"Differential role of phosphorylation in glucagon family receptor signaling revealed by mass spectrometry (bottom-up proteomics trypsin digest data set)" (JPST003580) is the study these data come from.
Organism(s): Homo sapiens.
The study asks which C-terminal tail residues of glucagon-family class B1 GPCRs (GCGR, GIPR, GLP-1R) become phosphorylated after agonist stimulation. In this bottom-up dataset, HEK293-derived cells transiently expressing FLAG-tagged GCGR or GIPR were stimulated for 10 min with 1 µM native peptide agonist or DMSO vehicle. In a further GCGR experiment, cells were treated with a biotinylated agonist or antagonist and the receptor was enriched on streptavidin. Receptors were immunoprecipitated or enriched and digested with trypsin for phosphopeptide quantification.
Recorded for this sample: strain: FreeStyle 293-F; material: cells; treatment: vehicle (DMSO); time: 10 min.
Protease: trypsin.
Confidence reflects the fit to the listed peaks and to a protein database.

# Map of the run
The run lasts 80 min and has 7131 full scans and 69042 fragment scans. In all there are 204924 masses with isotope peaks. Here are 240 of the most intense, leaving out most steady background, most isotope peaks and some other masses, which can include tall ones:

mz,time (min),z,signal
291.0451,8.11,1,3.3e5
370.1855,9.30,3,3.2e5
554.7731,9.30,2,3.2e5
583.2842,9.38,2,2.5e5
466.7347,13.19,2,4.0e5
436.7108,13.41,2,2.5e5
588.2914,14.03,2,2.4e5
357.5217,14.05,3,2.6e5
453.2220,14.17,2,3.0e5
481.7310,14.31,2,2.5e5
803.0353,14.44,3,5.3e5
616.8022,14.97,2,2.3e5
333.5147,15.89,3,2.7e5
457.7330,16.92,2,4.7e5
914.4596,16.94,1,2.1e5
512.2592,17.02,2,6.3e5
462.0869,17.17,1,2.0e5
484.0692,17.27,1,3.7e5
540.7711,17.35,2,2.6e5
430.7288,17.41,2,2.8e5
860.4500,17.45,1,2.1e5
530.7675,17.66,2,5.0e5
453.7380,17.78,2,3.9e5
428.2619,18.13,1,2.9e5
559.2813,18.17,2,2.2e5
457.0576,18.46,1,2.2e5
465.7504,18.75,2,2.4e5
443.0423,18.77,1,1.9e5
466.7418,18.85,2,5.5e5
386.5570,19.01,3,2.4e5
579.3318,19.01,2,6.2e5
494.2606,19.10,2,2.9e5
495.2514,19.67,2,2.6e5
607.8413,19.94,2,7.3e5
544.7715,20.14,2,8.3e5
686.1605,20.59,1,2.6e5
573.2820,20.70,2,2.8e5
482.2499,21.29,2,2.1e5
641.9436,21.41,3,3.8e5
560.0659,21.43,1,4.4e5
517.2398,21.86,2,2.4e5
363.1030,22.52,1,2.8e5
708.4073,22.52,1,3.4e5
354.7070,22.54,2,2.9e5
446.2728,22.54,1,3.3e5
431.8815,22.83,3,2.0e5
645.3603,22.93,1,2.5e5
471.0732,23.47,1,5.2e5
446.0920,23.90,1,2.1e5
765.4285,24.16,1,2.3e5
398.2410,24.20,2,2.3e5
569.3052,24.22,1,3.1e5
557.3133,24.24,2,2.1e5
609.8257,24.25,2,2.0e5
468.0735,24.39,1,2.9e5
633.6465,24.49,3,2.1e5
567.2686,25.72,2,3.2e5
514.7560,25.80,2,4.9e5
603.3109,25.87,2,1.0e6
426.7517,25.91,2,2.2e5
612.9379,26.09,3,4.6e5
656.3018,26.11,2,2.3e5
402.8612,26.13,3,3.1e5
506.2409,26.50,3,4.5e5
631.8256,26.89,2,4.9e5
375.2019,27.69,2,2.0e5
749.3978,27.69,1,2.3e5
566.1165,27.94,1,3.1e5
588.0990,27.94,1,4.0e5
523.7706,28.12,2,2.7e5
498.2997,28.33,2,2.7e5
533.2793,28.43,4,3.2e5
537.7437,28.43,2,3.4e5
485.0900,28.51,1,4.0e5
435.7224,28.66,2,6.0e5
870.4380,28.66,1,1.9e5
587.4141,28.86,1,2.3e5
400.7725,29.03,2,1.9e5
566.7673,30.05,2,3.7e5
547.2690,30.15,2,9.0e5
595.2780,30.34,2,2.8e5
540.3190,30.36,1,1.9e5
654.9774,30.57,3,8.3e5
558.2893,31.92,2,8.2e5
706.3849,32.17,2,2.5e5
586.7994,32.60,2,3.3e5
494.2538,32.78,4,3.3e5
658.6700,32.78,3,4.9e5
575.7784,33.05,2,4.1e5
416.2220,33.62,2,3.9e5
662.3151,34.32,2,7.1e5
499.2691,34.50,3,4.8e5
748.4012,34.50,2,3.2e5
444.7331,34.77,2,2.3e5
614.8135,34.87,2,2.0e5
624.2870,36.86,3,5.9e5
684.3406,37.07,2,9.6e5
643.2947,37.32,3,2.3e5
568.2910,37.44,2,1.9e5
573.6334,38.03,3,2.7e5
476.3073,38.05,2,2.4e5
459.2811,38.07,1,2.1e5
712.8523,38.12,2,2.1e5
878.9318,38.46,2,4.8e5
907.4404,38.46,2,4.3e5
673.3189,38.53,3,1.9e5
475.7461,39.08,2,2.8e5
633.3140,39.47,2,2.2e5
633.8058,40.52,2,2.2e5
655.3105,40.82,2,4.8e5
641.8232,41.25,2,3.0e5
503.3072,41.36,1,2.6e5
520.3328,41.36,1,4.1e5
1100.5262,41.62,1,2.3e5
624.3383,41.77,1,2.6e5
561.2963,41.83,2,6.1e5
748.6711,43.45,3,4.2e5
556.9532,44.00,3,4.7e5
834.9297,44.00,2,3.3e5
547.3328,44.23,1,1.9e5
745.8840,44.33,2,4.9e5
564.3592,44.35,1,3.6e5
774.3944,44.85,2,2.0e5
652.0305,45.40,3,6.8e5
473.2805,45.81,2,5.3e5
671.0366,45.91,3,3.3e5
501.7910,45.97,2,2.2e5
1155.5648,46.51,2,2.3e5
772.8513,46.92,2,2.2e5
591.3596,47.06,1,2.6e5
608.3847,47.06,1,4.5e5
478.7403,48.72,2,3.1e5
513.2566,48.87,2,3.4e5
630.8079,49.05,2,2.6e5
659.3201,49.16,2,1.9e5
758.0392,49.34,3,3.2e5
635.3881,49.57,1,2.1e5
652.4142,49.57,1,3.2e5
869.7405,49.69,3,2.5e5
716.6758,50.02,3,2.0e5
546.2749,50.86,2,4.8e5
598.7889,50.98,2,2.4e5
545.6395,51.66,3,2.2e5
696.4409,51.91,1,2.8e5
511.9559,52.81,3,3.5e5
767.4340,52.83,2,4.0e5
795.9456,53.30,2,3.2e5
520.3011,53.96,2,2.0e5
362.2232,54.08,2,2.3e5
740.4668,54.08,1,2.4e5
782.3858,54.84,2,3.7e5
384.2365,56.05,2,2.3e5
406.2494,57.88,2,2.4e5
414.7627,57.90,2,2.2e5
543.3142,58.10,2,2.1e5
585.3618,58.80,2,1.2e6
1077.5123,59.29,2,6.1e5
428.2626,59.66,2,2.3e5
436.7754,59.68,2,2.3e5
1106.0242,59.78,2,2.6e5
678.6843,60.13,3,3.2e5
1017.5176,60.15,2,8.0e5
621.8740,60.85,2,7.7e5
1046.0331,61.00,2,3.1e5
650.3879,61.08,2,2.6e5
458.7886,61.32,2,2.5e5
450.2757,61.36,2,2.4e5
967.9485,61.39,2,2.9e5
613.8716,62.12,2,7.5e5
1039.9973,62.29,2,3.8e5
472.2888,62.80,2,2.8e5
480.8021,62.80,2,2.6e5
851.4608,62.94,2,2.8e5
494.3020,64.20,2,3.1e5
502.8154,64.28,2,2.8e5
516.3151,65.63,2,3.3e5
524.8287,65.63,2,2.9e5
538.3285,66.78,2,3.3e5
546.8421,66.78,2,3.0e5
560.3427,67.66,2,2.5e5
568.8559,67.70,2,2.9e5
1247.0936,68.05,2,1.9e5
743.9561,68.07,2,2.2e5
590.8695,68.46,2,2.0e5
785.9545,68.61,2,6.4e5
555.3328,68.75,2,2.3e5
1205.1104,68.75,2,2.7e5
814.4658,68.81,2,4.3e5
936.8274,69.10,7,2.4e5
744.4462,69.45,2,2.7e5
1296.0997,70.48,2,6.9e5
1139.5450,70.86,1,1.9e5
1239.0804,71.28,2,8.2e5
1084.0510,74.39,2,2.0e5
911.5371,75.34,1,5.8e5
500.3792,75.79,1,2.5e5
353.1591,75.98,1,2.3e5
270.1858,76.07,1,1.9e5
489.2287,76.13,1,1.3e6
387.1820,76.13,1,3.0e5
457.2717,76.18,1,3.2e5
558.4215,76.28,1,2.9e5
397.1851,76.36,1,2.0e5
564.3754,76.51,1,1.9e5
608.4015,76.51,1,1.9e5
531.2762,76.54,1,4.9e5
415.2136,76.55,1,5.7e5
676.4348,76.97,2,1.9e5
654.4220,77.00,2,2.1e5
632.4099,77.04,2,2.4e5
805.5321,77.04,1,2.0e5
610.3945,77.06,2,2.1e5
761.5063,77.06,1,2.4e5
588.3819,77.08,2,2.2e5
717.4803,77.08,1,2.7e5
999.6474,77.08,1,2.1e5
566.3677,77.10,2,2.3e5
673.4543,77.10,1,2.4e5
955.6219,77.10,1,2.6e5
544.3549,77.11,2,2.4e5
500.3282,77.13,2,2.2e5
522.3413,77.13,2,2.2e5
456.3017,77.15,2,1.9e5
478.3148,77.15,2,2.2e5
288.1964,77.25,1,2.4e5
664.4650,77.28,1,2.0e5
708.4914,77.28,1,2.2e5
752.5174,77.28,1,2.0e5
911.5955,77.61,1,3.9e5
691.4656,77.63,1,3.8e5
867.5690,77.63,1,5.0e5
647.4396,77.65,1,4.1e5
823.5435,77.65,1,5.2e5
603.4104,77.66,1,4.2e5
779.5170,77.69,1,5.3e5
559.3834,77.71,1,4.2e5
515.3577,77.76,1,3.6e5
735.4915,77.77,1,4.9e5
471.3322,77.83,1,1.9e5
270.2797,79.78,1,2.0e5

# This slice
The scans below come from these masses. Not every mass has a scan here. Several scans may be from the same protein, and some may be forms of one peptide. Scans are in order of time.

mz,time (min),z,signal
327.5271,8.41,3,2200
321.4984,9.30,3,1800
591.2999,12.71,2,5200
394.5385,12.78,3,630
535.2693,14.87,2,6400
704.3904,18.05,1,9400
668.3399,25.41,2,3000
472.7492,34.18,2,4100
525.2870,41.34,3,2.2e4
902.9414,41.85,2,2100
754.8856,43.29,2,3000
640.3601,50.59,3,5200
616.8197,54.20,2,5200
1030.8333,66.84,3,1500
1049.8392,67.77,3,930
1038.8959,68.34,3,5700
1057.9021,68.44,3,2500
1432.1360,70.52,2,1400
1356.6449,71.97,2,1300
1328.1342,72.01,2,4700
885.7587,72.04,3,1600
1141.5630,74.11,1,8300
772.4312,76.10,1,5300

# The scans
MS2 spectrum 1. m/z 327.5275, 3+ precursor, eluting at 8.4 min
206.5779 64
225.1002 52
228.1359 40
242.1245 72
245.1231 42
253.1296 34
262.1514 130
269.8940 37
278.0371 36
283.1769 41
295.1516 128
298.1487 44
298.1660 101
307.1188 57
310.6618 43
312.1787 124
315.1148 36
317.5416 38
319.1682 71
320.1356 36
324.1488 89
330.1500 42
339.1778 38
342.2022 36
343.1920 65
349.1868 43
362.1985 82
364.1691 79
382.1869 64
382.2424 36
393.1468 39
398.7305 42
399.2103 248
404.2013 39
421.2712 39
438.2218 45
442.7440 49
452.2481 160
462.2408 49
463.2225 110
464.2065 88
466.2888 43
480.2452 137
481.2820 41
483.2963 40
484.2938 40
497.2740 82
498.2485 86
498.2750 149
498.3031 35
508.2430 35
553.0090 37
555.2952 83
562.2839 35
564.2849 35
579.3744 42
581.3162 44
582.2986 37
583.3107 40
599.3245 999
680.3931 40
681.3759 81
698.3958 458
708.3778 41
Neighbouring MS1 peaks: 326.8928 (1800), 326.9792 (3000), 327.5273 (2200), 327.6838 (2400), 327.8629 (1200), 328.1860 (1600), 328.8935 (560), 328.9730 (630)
Match: [+57.0215]-KPVTVHSR
Assignment confidence: tentative
Source protein: Large ribosomal subunit protein eL19 (RPL19, P84098), if the peptide is right
Peak labels: int HS = 225.1002; y2-NH3+ = 245.1231; y2+ = 262.1514; b2+ = 283.1769; y3-NH3+ = 382.1869; b3+ = 382.2424; y3+ = 399.2103; b4+ = 483.2963; y4+ = 498.2750; y5-H2O+ = 581.3162; y5-NH3+ = 582.2986; y5+ = 599.3245; y6-H2O+ = 680.3931; y6-NH3+ = 681.3759; y6+ = 698.3958

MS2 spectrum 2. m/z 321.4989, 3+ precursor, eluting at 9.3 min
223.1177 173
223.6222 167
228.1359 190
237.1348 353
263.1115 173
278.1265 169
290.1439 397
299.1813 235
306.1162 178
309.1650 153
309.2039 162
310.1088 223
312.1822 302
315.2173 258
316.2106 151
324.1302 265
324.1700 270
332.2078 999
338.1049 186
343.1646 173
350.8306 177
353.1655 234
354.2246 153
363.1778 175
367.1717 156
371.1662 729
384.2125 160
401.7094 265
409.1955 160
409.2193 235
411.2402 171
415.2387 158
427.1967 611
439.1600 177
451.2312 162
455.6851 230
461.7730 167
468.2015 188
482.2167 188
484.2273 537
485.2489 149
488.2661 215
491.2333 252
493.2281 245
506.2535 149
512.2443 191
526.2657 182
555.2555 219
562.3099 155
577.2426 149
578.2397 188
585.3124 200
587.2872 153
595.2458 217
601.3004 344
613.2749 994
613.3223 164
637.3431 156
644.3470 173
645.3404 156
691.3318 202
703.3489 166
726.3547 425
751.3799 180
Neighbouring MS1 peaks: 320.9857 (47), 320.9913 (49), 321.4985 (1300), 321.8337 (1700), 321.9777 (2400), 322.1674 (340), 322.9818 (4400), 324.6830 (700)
Match: HVLEGHDR
Assignment confidence: confident
Source protein: Coatomer subunit alpha (COPA, P53621)
Peak labels: b2+ = 237.1348; y2+ = 290.1439; int EGH = 324.1302; b3-H2O+ = 332.2078; y3-H2O+ = 409.1955; y3+ = 427.1967; int EGHD = 439.1600; y4+ = 484.2273; y5+ = 613.2749; y6+ = 726.3547

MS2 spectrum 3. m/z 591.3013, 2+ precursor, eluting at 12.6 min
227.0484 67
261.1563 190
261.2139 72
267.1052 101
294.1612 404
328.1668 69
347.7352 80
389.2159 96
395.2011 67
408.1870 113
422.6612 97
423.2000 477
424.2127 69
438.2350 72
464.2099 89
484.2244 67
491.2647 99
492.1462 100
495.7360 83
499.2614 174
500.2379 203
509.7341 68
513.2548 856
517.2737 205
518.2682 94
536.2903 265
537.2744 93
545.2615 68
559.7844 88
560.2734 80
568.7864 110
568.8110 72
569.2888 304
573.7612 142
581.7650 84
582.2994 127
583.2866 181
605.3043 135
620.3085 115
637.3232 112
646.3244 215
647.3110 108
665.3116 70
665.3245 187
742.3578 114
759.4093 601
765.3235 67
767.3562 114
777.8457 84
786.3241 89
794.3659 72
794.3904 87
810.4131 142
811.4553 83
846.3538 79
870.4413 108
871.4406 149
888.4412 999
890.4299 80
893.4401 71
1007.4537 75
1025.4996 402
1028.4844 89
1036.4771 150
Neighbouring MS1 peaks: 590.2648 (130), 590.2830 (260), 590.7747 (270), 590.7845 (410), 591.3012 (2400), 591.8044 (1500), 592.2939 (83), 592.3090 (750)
Match: [+57.0215]-VHELEQQNK
Assignment confidence: fairly confident
Source protein: Neurofilament light polypeptide (NEFL, P07196)
Peak labels: y2+ = 261.1563; b2+ = 294.1612; y3+ = 389.2159; a3+ = 395.2011; b3+ = 423.2000; y4-H2O+ = 499.2614; y4-NH3+ = 500.2379; b8-NH3++ = 509.7341; y8++ = 513.2548; y4+ = 517.2737; b4-H2O+ = 518.2682; b4+ = 536.2903; parent-H2O++ = 582.2994; y5+ = 646.3244; b5-H2O+ = 647.3110; b5+ = 665.3245; y6+ = 759.4093; y7-H2O+ = 870.4413; y7+ = 888.4412; y8+ = 1025.4996

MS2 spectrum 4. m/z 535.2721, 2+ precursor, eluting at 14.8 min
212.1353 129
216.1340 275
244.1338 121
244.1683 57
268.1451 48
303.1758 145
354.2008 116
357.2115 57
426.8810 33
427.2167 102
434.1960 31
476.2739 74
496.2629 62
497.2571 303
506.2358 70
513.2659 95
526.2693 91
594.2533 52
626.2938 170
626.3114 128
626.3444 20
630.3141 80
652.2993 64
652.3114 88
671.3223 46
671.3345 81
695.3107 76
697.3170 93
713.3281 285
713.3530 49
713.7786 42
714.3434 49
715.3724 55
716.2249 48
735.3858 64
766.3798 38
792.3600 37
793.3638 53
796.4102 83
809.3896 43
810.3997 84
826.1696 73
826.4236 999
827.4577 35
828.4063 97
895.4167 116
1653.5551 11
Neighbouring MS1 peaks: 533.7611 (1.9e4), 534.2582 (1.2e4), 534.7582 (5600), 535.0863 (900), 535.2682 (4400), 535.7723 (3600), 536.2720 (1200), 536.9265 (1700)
Match: [+57.0215]-SVLSEGHQR
Assignment confidence: leaning
Source protein: Probable cytosolic iron-sulfur protein assembly protein CIAO1 (CIAO1, O76071), if the peptide is right
Peak labels: a2+ = 216.1340; b2+ = 244.1338; y2+ = 303.1758; b3+ = 357.2115; y4+ = 497.2571; parent-H2O++ = 526.2693; y5+ = 626.2938; b6+ = 630.3141; y6-H2O+ = 695.3107; y6+ = 713.3281; y7-NH3+ = 809.3896; y7+ = 826.4236; b8+ = 895.4167

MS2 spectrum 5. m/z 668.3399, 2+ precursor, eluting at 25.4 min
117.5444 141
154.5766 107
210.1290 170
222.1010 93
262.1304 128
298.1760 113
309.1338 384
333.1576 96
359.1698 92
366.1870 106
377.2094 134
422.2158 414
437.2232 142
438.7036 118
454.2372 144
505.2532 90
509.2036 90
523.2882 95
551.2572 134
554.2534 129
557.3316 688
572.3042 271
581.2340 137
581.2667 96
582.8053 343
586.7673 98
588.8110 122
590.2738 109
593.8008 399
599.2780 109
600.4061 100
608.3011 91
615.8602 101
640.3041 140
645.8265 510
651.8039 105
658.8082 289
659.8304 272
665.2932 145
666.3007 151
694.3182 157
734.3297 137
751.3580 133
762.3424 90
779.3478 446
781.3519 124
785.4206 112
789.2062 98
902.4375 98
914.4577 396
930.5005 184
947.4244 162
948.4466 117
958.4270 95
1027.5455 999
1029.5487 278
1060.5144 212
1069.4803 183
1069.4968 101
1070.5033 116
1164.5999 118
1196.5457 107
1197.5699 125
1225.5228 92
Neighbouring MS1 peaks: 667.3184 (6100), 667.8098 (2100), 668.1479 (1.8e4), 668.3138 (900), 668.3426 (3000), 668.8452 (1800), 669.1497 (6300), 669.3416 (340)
Match: not identified

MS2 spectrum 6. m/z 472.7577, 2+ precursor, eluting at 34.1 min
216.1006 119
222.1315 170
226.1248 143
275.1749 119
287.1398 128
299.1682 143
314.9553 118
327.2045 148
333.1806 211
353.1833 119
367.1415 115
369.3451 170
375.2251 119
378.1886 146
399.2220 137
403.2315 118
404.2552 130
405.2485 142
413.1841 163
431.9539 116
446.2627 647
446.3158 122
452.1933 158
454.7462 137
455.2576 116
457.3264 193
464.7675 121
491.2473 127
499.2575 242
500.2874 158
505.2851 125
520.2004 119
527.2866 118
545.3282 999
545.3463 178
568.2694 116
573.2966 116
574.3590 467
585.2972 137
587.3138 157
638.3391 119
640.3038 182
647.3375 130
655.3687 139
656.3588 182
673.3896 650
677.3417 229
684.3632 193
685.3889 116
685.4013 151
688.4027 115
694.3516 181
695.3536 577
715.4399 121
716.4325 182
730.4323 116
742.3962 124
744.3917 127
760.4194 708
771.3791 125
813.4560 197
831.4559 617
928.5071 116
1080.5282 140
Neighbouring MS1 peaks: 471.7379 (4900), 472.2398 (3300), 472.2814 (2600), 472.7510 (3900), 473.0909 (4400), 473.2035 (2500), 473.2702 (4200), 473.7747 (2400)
Match: [+42.0106]-AASQVLGEK
Assignment confidence: confident
Source protein: UbiA prenyltransferase domain-containing protein 1 (UBIAD1, Q9Y5Z9)
Peak labels: y3+ = 333.1806; int VLGE = 399.2220; y4+ = 446.2627; b5+ = 499.2575; y5+ = 545.3282; y6-H2O+ = 655.3687; y6-NH3+ = 656.3588; y6+ = 673.3896; y7-H2O+ = 742.3962; y7+ = 760.4194; y8-H2O+ = 813.4560; y8+ = 831.4559

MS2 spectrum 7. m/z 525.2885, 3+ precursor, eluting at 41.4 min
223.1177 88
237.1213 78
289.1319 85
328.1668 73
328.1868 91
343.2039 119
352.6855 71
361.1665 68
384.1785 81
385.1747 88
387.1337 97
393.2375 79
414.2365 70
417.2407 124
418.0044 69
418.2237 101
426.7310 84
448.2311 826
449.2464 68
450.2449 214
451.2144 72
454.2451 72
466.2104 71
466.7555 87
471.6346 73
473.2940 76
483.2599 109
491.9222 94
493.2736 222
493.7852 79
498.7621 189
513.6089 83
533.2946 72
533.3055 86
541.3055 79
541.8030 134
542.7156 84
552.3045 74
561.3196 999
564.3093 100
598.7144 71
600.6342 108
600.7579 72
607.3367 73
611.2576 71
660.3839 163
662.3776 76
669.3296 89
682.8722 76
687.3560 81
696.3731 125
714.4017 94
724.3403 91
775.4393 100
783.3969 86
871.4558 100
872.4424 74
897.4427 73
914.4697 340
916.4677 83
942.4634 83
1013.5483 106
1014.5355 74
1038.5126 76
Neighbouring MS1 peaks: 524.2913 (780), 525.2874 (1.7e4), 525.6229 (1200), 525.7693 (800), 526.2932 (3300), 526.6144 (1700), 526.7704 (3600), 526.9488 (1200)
Match: [+57.0215]-KREELSNVLAAMR
Assignment confidence: doubtful
Source protein: Large ribosomal subunit protein eL36 (RPL36, Q9Y3U8), if the peptide is right
Peak labels: y2-NH3+ = 289.1319; int LSNV = 414.2365; y4+ = 448.2311; b3-NH3+ = 454.2451; b8-NH3++ = 498.7621; y10++ = 552.3045; y5+ = 561.3196; y6+ = 660.3839; b5-NH3+ = 696.3731; b6-NH3+ = 783.3969; b7-NH3+ = 897.4427; b7+ = 914.4697; b8+ = 1013.5483

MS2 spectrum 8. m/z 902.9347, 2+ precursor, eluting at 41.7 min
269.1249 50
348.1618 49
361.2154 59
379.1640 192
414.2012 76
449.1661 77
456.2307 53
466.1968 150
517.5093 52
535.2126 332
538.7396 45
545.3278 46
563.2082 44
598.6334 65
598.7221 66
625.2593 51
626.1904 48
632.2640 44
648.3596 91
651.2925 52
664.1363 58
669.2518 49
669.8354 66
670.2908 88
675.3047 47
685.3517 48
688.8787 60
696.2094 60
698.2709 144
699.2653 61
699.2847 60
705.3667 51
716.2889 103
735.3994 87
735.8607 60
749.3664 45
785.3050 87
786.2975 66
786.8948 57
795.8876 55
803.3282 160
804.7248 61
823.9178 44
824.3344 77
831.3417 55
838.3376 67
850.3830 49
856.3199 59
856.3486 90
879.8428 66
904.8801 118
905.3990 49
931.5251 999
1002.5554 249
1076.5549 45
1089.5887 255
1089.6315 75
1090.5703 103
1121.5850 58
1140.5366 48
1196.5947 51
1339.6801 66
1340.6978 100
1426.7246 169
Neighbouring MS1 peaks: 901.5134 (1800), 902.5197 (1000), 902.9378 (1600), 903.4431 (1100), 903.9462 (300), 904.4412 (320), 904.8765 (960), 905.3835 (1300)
Match: [+57.0215]-SAYSSYSAPVSSSLSVR
Assignment confidence: leaning
Source protein: Neurofilament light polypeptide (NEFL, P07196), if the peptide is right
Peak labels: y3+ = 361.2154; b3+ = 379.1640; b4+ = 466.1968; b5-H2O+ = 535.2126; y6+ = 648.3596; b6-H2O+ = 698.2709; b6+ = 716.2889; y7+ = 735.3994; b7-H2O+ = 785.3050; y15-NH3++ = 786.8948; b7+ = 803.3282; b8-H2O+ = 856.3486; y9+ = 931.5251; y10+ = 1002.5554; y11+ = 1089.5887; y13+ = 1339.6801; y14+ = 1426.7246

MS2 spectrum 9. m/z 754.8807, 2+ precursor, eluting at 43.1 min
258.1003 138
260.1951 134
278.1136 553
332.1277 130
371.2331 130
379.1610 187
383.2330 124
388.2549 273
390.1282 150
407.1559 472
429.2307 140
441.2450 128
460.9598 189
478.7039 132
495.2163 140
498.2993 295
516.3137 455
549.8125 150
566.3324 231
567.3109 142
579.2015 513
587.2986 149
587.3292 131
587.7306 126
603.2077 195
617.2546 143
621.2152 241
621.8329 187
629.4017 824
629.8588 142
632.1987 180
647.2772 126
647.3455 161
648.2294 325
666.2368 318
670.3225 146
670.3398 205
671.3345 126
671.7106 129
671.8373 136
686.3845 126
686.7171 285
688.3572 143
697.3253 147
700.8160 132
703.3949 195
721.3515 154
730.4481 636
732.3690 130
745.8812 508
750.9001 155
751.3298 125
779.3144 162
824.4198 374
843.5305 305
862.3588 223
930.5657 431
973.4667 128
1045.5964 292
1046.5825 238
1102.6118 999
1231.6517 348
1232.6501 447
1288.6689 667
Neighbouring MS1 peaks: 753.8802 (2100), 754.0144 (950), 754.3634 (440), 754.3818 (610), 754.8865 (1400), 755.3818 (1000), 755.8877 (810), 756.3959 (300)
Match: [+57.0215]-YGEGDSLTLQQLK
Assignment confidence: fairly confident
Source protein: Metal cation symporter ZIP14 (SLC39A14, Q15043)
Peak labels: y2+ = 260.1951; b2+ = 278.1136; y3-NH3+ = 371.2331; a3+ = 379.1610; y3+ = 388.2549; b3+ = 407.1559; y4+ = 516.3137; b5+ = 579.2015; y5+ = 629.4017; b6-H2O+ = 648.2294; b6+ = 666.2368; y6+ = 730.4481; parent-H2O++ = 745.8812; a7+ = 751.3298; b7+ = 779.3144; y7+ = 843.5305; b8-H2O+ = 862.3588; y8+ = 930.5657; y9+ = 1045.5964; y10+ = 1102.6118; y11+ = 1231.6517; y11+ 13C = 1232.6501; y12+ = 1288.6689

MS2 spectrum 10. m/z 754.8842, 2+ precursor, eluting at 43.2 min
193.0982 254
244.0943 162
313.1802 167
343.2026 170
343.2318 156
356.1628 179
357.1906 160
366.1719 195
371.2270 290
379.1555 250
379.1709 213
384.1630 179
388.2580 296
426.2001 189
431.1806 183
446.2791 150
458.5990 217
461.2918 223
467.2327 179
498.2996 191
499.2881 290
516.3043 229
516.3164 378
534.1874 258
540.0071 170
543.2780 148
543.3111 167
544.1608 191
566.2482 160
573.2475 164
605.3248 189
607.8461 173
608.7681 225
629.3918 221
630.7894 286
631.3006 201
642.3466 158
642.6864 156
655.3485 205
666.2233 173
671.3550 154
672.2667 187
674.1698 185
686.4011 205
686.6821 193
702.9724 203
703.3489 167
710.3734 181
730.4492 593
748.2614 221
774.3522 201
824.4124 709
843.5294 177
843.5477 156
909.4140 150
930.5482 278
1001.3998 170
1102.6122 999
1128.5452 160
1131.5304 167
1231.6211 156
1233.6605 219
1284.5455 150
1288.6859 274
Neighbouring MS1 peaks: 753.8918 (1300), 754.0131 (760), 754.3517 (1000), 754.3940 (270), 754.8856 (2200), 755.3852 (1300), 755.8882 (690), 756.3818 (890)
The same precursor as scan 9 and at about the same time. Shared peaks include scan 9's y3+, y4+, y5+, y6+, y7+, y8+, y10+ and y12+.
Match: [+57.0215]-YGEGDSLTLQQLK
Assignment confidence: leaning
Source protein: Metal cation symporter ZIP14 (SLC39A14, Q15043), if the peptide is right
Peak labels: a1+ = 193.0982; int GEG = 244.0943; y3-NH3+ = 371.2270; a3+ = 379.1555; y3+ = 388.2580; y4-NH3+ = 499.2881; y4+ = 516.3164; y5+ = 629.3918; b6+ = 666.2233; y6+ = 730.4492; y7+ = 843.5294; y8+ = 930.5482; y10+ = 1102.6122; y12+ = 1288.6859

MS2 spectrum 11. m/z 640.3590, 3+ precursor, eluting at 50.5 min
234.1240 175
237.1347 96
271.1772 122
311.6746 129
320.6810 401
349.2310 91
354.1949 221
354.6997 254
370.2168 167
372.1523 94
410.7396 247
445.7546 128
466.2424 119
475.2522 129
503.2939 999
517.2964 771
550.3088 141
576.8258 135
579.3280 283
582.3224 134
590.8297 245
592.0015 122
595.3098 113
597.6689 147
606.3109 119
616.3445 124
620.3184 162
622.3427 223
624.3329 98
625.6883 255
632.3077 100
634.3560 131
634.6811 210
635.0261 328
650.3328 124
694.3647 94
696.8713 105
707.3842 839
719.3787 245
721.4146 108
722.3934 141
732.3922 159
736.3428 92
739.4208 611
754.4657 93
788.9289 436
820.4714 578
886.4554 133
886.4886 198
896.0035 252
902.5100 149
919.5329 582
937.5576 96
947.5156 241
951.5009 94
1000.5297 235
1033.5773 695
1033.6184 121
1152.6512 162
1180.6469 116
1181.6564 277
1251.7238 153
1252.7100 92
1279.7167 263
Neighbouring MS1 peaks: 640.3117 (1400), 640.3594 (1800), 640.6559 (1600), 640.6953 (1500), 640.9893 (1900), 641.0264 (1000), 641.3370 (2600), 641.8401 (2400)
Match: [+57.0215]-APIRPDIVNFVHTNLR
Assignment confidence: leaning
Source protein: Large ribosomal subunit protein uL4 (RPL4, P36578), if the peptide is right
Peak labels: int VH = 237.1347; y2-NH3+ = 271.1772; y5-H2O++ = 311.6746; y5++ = 320.6810; b6++ = 354.1949; y6++ = 370.2168; b7++ = 410.7396; int HTNL = 466.2424; y4+ = 503.2939; b9++ = 517.2964; y9++ = 550.3088; int PIRPD = 579.3280; b10-NH3++ = 582.3224; b10++ = 590.8297; y15+++ = 597.6689; y5-H2O+ = 622.3427; parent-H2O+++ = 634.3560; parent-NH3+++ = 634.6811; b6+ = 707.3842; y6-H2O+ = 721.4146; y6-NH3+ = 722.3934; y6+ = 739.4208; b7+ = 820.4714; y7+ = 886.4886; y15++ = 896.0035; b8-NH3+ = 902.5100; b8+ = 919.5329; y8+ = 1000.5297; b9+ = 1033.5773; a10+ = 1152.6512; b10+ = 1180.6469; a11+ = 1251.7238; b11+ = 1279.7167

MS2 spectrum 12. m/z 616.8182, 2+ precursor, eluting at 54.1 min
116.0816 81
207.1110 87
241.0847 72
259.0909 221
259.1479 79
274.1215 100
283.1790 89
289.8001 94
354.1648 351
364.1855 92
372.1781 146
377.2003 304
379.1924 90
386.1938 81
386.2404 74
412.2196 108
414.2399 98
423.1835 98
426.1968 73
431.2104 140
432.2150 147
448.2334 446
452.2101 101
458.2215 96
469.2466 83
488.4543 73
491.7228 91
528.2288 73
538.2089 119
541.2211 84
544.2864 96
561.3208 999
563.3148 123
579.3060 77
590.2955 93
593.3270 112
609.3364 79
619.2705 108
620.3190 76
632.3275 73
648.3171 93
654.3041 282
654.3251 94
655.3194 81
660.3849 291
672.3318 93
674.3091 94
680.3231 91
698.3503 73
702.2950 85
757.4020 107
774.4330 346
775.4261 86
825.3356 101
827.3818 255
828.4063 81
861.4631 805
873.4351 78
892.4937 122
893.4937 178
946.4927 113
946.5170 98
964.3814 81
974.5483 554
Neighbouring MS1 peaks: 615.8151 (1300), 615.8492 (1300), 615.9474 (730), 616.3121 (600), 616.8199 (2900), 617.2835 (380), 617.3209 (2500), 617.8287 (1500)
Match: EELSNVLAAMR
Assignment confidence: confident
Source protein: Large ribosomal subunit protein eL36 (RPL36, Q9Y3U8)
Peak labels: b2-H2O+ = 241.0847; b2+ = 259.0909; int AAM = 274.1215; b3-H2O+ = 354.1648; b3+ = 372.1781; y3+ = 377.2003; y4-NH3+ = 431.2104; y4+ = 448.2334; y5-NH3+ = 544.2864; y5+ = 561.3208; b6-H2O+ = 654.3041; y6+ = 660.3849; b6+ = 672.3318; y7-NH3+ = 757.4020; y7+ = 774.4330; y8+ = 861.4631; y9+ = 974.5483

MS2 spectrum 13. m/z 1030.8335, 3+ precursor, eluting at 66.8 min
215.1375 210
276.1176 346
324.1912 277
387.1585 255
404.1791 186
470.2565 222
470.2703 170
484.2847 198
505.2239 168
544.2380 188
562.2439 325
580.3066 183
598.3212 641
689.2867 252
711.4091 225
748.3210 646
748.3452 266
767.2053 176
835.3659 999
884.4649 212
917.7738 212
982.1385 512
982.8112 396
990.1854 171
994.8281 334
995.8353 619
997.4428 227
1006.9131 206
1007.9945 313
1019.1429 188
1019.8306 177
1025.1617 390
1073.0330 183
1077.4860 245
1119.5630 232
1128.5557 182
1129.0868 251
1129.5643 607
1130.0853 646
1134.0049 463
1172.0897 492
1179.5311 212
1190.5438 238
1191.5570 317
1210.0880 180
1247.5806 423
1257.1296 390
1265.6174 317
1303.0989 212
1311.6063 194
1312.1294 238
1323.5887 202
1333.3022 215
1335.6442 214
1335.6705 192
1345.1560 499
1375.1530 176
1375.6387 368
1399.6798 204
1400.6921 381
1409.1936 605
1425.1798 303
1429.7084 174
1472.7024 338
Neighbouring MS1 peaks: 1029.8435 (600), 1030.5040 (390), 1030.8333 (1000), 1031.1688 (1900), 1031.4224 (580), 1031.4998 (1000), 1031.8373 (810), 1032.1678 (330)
Match: EIVQQLIDEYHAATRPDYISWGTQEQ
Assignment confidence: confident
Source protein: Tubulin gamma-1 chain (TUBG1, P23258)
Peak labels: a2+ = 215.1375; y2+ = 276.1176; b3-H2O+ = 324.1912; y3-NH3+ = 387.1585; y3+ = 404.1791; b4+ = 470.2565; y4+ = 505.2239; y5-H2O+ = 544.2380; y5+ = 562.2439; b5-H2O+ = 580.3066; b5+ = 598.3212; b6+ = 711.4091; y6+ = 748.3210; y7+ = 835.3659; b15++ = 884.4649; parent-NH3+++ = 1025.1617; b19-H2O++ = 1119.5630; b19++ = 1128.5557; y19++ = 1134.0049; b20++ = 1172.0897; y20++ = 1190.5438; y11+ = 1323.5887; b23-NH3++ = 1335.6442; y23++ = 1375.1530; b24-NH3++ = 1399.6798; b25++ = 1472.7024

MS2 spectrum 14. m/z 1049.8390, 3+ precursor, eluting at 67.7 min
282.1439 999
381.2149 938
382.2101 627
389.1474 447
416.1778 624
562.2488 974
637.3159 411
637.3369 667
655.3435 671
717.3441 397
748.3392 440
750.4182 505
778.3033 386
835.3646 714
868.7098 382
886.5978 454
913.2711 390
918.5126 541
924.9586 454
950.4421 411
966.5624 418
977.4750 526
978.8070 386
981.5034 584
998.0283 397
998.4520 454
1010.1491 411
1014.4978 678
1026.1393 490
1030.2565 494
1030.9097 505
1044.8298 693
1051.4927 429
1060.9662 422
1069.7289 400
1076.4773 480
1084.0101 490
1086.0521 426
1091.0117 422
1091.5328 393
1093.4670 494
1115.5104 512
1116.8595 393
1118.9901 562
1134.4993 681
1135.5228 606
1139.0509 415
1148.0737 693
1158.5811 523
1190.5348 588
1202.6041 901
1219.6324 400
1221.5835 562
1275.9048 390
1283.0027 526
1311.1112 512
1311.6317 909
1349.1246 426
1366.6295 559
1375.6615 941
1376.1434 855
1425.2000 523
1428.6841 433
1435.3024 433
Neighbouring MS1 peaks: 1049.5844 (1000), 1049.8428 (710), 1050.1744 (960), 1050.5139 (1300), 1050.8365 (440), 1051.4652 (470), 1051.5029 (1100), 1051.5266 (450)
Match: [+57.0215]-EIVQQLIDEYHAATRPDYISWGTQEQ
Assignment confidence: doubtful
Runners-up: E[+57.0215]IVQQLIDEYHAATRPDYISWGTQEQ - doubtful
Source protein: Tubulin gamma-1 chain (TUBG1, P23258), if the peptide is right
Peak labels under the best match: b2-H2O+ = 282.1439; b3-H2O+ = 381.2149; int GTQE = 416.1778; y5+ = 562.2488; b5-H2O+ = 637.3369; b5+ = 655.3435; y6+ = 748.3392; b6-H2O+ = 750.4182; y7+ = 835.3646; y18++ = 1076.4773; b18-H2O++ = 1091.5328; b19-H2O++ = 1148.0737; y20++ = 1190.5348; y22++ = 1311.1112; y23-NH3++ = 1366.6295

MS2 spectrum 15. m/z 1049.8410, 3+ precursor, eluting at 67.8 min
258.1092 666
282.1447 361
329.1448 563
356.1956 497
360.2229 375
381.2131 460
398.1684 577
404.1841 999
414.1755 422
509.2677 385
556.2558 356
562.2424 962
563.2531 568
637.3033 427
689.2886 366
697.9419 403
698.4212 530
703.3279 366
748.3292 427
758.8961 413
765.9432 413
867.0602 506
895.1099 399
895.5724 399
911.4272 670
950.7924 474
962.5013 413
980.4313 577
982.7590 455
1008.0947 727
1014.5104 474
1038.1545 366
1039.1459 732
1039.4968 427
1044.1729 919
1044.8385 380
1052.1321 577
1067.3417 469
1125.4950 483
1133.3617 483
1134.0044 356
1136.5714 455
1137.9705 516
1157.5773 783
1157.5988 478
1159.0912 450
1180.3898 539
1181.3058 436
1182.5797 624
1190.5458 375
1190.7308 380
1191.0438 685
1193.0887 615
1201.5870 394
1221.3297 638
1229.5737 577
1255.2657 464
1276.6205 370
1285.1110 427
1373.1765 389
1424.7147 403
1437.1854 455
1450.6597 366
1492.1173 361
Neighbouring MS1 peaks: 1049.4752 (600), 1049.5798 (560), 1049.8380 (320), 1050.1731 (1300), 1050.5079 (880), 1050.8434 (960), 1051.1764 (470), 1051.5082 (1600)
Match: not identified

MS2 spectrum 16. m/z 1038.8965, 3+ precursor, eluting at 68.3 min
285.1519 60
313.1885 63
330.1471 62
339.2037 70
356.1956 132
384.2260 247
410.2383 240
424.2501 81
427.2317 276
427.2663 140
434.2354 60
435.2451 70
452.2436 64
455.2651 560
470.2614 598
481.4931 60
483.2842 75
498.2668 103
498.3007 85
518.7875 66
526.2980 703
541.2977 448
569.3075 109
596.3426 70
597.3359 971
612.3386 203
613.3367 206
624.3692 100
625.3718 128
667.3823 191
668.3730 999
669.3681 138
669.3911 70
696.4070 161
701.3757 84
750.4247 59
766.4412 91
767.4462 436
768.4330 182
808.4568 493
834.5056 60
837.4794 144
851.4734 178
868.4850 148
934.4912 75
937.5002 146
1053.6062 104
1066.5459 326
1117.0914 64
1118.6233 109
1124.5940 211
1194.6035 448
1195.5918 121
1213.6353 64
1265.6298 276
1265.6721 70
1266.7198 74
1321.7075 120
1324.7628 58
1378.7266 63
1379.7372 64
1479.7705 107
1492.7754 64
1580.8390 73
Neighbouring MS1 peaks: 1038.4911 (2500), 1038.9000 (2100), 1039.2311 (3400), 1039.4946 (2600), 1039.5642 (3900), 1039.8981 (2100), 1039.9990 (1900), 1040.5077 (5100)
Match: AVAAAAAAAVTPAAIAAATTTLAQEEPVAAPEPK
Assignment confidence: confident
Source protein: Serine/arginine repetitive matrix protein 1 (SRRM1, Q8IYB3)
Peak labels: b4+ = 313.1885; int PVAA = 339.2037; b5+ = 384.2260; a6+ = 427.2663; y4-H2O+ = 452.2436; b6+ = 455.2651; y4+ = 470.2614; a7+ = 498.3007; b7+ = 526.2980; y5+ = 541.2977; b8+ = 597.3359; y6+ = 612.3386; b9+ = 668.3730; b10+ = 767.4462; y8+ = 808.4568; b11+ = 868.4850; y9+ = 937.5002; y10+ = 1066.5459; y11+ = 1194.6035; y12+ = 1265.6298; y28-H2O++ = 1321.7075; y13+ = 1378.7266; y13+ 13C = 1379.7372; y14+ = 1479.7705; y15+ = 1580.8390

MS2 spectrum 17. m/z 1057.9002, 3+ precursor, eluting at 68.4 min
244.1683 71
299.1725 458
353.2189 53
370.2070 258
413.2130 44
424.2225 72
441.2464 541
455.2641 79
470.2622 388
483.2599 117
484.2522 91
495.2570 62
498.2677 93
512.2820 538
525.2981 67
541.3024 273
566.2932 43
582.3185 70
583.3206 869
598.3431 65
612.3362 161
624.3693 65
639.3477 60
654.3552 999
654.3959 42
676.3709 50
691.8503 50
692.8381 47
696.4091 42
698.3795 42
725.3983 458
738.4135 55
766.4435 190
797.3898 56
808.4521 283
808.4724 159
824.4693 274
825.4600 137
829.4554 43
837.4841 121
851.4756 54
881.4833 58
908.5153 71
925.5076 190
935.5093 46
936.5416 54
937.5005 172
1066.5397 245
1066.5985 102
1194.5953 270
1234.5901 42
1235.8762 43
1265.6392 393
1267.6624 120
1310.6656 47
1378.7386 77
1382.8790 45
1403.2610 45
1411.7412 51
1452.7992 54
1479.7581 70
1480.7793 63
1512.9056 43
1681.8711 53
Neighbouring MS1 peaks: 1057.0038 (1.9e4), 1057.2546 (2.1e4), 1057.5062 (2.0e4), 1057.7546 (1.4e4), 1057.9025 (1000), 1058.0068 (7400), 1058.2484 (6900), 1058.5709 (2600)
Against scan 16, the neutral mass is about 57.01 Da heavier. The peaks in common include that scan's y6+, y8+, y9+, y10+, y11+, y12+, y13+ and y14+. Shifted by that mass: that scan's b4+ to 370.2070, b5+ to 441.2464, b6+ to 512.2820, b7+ to 583.3206, b8+ to 654.3552.
Match: [+57.0215]-AVAAAAAAAVTPAAIAAATTTLAQEEPVAAPEPK
Assignment confidence: leaning
Source protein: Serine/arginine repetitive matrix protein 1 (SRRM1, Q8IYB3), if the peptide is right
Peak labels: y2+ = 244.1683; b3+ = 299.1725; int PAAI = 353.2189; b4+ = 370.2070; b5+ = 441.2464; y4+ = 470.2622; b6+ = 512.2820; y5+ = 541.3024; b7+ = 583.3206; y6+ = 612.3362; b8+ = 654.3552; b9+ = 725.3983; y8+ = 808.4521; b10+ = 824.4693; b11+ = 925.5076; y9+ = 937.5005; y10+ = 1066.5397; y11+ = 1194.5953; y12+ = 1265.6392; y13+ = 1378.7386; y14+ = 1479.7581; y16+ = 1681.8711

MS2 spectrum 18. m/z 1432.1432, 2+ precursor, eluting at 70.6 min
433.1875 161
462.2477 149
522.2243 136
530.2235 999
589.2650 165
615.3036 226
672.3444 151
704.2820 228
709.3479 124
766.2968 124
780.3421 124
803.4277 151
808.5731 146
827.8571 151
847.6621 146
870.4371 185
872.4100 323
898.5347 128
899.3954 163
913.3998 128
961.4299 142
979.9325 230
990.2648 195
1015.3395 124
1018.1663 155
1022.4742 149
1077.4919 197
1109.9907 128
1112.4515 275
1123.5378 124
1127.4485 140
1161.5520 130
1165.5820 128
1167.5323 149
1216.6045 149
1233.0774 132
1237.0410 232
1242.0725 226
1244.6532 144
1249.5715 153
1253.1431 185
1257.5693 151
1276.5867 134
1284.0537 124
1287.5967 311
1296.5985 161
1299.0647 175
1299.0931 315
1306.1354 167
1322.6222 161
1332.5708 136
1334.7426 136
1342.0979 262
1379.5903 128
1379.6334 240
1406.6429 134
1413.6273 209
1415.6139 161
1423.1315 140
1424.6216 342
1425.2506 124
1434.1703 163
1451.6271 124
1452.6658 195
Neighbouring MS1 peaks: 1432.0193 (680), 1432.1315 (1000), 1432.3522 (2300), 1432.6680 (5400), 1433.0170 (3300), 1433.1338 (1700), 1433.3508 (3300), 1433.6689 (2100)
Match: SIGHQWYWTYEYTDYGGLIFNSY
Assignment confidence: leaning
Source protein: Cytochrome c oxidase subunit 2 (MT-CO2, P00403), if the peptide is right
Peak labels: y4+ = 530.2235; b6+ = 709.3479; y8+ = 870.4371; b7+ = 872.4100; b19++ = 1167.5323; y11+ = 1249.5715; b22-H2O++ = 1332.5708; y22-H2O++ = 1379.6334; parent-H2O++ = 1423.1315; b11+ = 1451.6271

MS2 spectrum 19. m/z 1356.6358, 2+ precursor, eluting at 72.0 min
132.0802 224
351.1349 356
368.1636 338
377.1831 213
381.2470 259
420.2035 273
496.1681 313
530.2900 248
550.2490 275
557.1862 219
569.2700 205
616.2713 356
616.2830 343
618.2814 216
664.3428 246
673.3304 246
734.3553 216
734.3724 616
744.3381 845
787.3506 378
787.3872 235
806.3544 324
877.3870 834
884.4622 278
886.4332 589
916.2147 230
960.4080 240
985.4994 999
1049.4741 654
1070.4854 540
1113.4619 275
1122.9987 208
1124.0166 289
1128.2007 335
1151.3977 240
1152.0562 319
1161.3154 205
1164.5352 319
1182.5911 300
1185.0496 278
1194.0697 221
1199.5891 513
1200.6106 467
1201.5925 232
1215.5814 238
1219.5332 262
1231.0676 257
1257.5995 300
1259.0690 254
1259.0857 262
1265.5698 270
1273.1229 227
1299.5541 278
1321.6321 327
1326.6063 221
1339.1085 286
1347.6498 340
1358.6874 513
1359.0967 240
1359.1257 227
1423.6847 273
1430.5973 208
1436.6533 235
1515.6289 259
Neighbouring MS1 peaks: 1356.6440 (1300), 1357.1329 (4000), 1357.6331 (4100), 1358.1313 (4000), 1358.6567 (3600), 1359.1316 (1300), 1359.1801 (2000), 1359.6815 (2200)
Match: [+57.0215]-TIYDIAWC[+57.0215]QLTGALATAC[+57.0215]GDDAIR
Assignment confidence: doubtful
Source protein: Probable cytosolic iron-sulfur protein assembly protein CIAO1 (CIAO1, O76071), if the peptide is right
Peak labels: b4+ = 550.2490; b6+ = 734.3724; y7+ = 806.3544; y8+ = 877.3870; y10+ = 1049.4741; y12-H2O+ = 1215.5814; b10+ = 1321.6321; parent-H2O++ = 1347.6498

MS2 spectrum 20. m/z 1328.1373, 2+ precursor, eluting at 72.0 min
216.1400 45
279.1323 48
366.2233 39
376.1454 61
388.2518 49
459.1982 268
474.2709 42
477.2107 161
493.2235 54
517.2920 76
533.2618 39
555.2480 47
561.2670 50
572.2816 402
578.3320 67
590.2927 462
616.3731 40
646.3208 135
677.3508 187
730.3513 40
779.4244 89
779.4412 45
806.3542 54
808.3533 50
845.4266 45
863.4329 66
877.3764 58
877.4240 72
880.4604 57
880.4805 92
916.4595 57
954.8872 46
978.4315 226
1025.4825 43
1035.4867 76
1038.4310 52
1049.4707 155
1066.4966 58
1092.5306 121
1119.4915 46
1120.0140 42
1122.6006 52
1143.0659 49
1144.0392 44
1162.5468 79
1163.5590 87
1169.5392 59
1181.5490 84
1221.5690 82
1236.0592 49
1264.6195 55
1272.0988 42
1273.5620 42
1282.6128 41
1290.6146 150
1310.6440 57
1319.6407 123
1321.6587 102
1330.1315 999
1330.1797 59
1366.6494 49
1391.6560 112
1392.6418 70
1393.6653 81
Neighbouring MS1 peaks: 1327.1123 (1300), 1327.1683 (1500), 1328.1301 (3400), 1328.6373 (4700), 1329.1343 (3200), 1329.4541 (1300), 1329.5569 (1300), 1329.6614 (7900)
Match: TIYDIAWC[+57.0215]QLTGALATAC[+57.0215]GDDAIR
Assignment confidence: confident
Source protein: Probable cytosolic iron-sulfur protein assembly protein CIAO1 (CIAO1, O76071)
Peak labels: y4+ = 474.2709; b4+ = 493.2235; y6+ = 646.3208; b6+ = 677.3508; y7+ = 806.3542; b7-H2O+ = 845.4266; b7+ = 863.4329; y8+ = 877.3764; y9+ = 978.4315; y19++ = 1025.4825; y10+ = 1049.4707; y11+ = 1162.5468; y11+ 13C = 1163.5590; b10+ = 1264.6195; y13-NH3+ = 1273.5620; y13+ = 1290.6146; parent-NH3++ = 1319.6407; y14+ = 1391.6560

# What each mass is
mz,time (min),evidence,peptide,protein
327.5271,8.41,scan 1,[+57.0215]-KPVTVHSR (uncertain),"RPL19, if the peptide is right"
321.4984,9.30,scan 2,HVLEGHDR,COPA
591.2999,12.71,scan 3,[+57.0215]-VHELEQQNK,NEFL
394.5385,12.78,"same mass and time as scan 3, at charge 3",[+57.0215]-VHELEQQNK,NEFL
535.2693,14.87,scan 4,[+57.0215]-SVLSEGHQR (uncertain),"CIAO1, if the peptide is right"
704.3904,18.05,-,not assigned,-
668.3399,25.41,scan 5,not assigned,-
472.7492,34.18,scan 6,[+42.0106]-AASQVLGEK,UBIAD1
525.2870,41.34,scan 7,[+57.0215]-KREELSNVLAAMR (only a guess),"RPL36, if the peptide is right"
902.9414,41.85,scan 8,[+57.0215]-SAYSSYSAPVSSSLSVR (uncertain),"NEFL, if the peptide is right"
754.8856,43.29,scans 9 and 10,[+57.0215]-YGEGDSLTLQQLK,SLC39A14
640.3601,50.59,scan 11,[+57.0215]-APIRPDIVNFVHTNLR (uncertain),"RPL4, if the peptide is right"
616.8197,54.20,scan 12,EELSNVLAAMR,RPL36
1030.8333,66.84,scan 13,EIVQQLIDEYHAATRPDYISWGTQEQ,TUBG1
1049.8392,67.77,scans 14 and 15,[+57.0215]-EIVQQLIDEYHAATRPDYISWGTQEQ (only a guess),"TUBG1, if the peptide is right"
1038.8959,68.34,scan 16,AVAAAAAAAVTPAAIAAATTTLAQEEPVAAPEPK,SRRM1
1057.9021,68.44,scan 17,[+57.0215]-AVAAAAAAAVTPAAIAAATTTLAQEEPVAAPEPK (uncertain),"SRRM1, if the peptide is right"
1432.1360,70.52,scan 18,SIGHQWYWTYEYTDYGGLIFNSY (uncertain),"MT-CO2, if the peptide is right"
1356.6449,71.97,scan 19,[+57.0215]-TIYDIAWC[+57.0215]QLTGALATAC[+57.0215]GDDAIR (only a guess),"CIAO1, if the peptide is right"
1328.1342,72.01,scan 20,TIYDIAWC[+57.0215]QLTGALATAC[+57.0215]GDDAIR,CIAO1
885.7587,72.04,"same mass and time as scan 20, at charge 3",TIYDIAWC[+57.0215]QLTGALATAC[+57.0215]GDDAIR,CIAO1
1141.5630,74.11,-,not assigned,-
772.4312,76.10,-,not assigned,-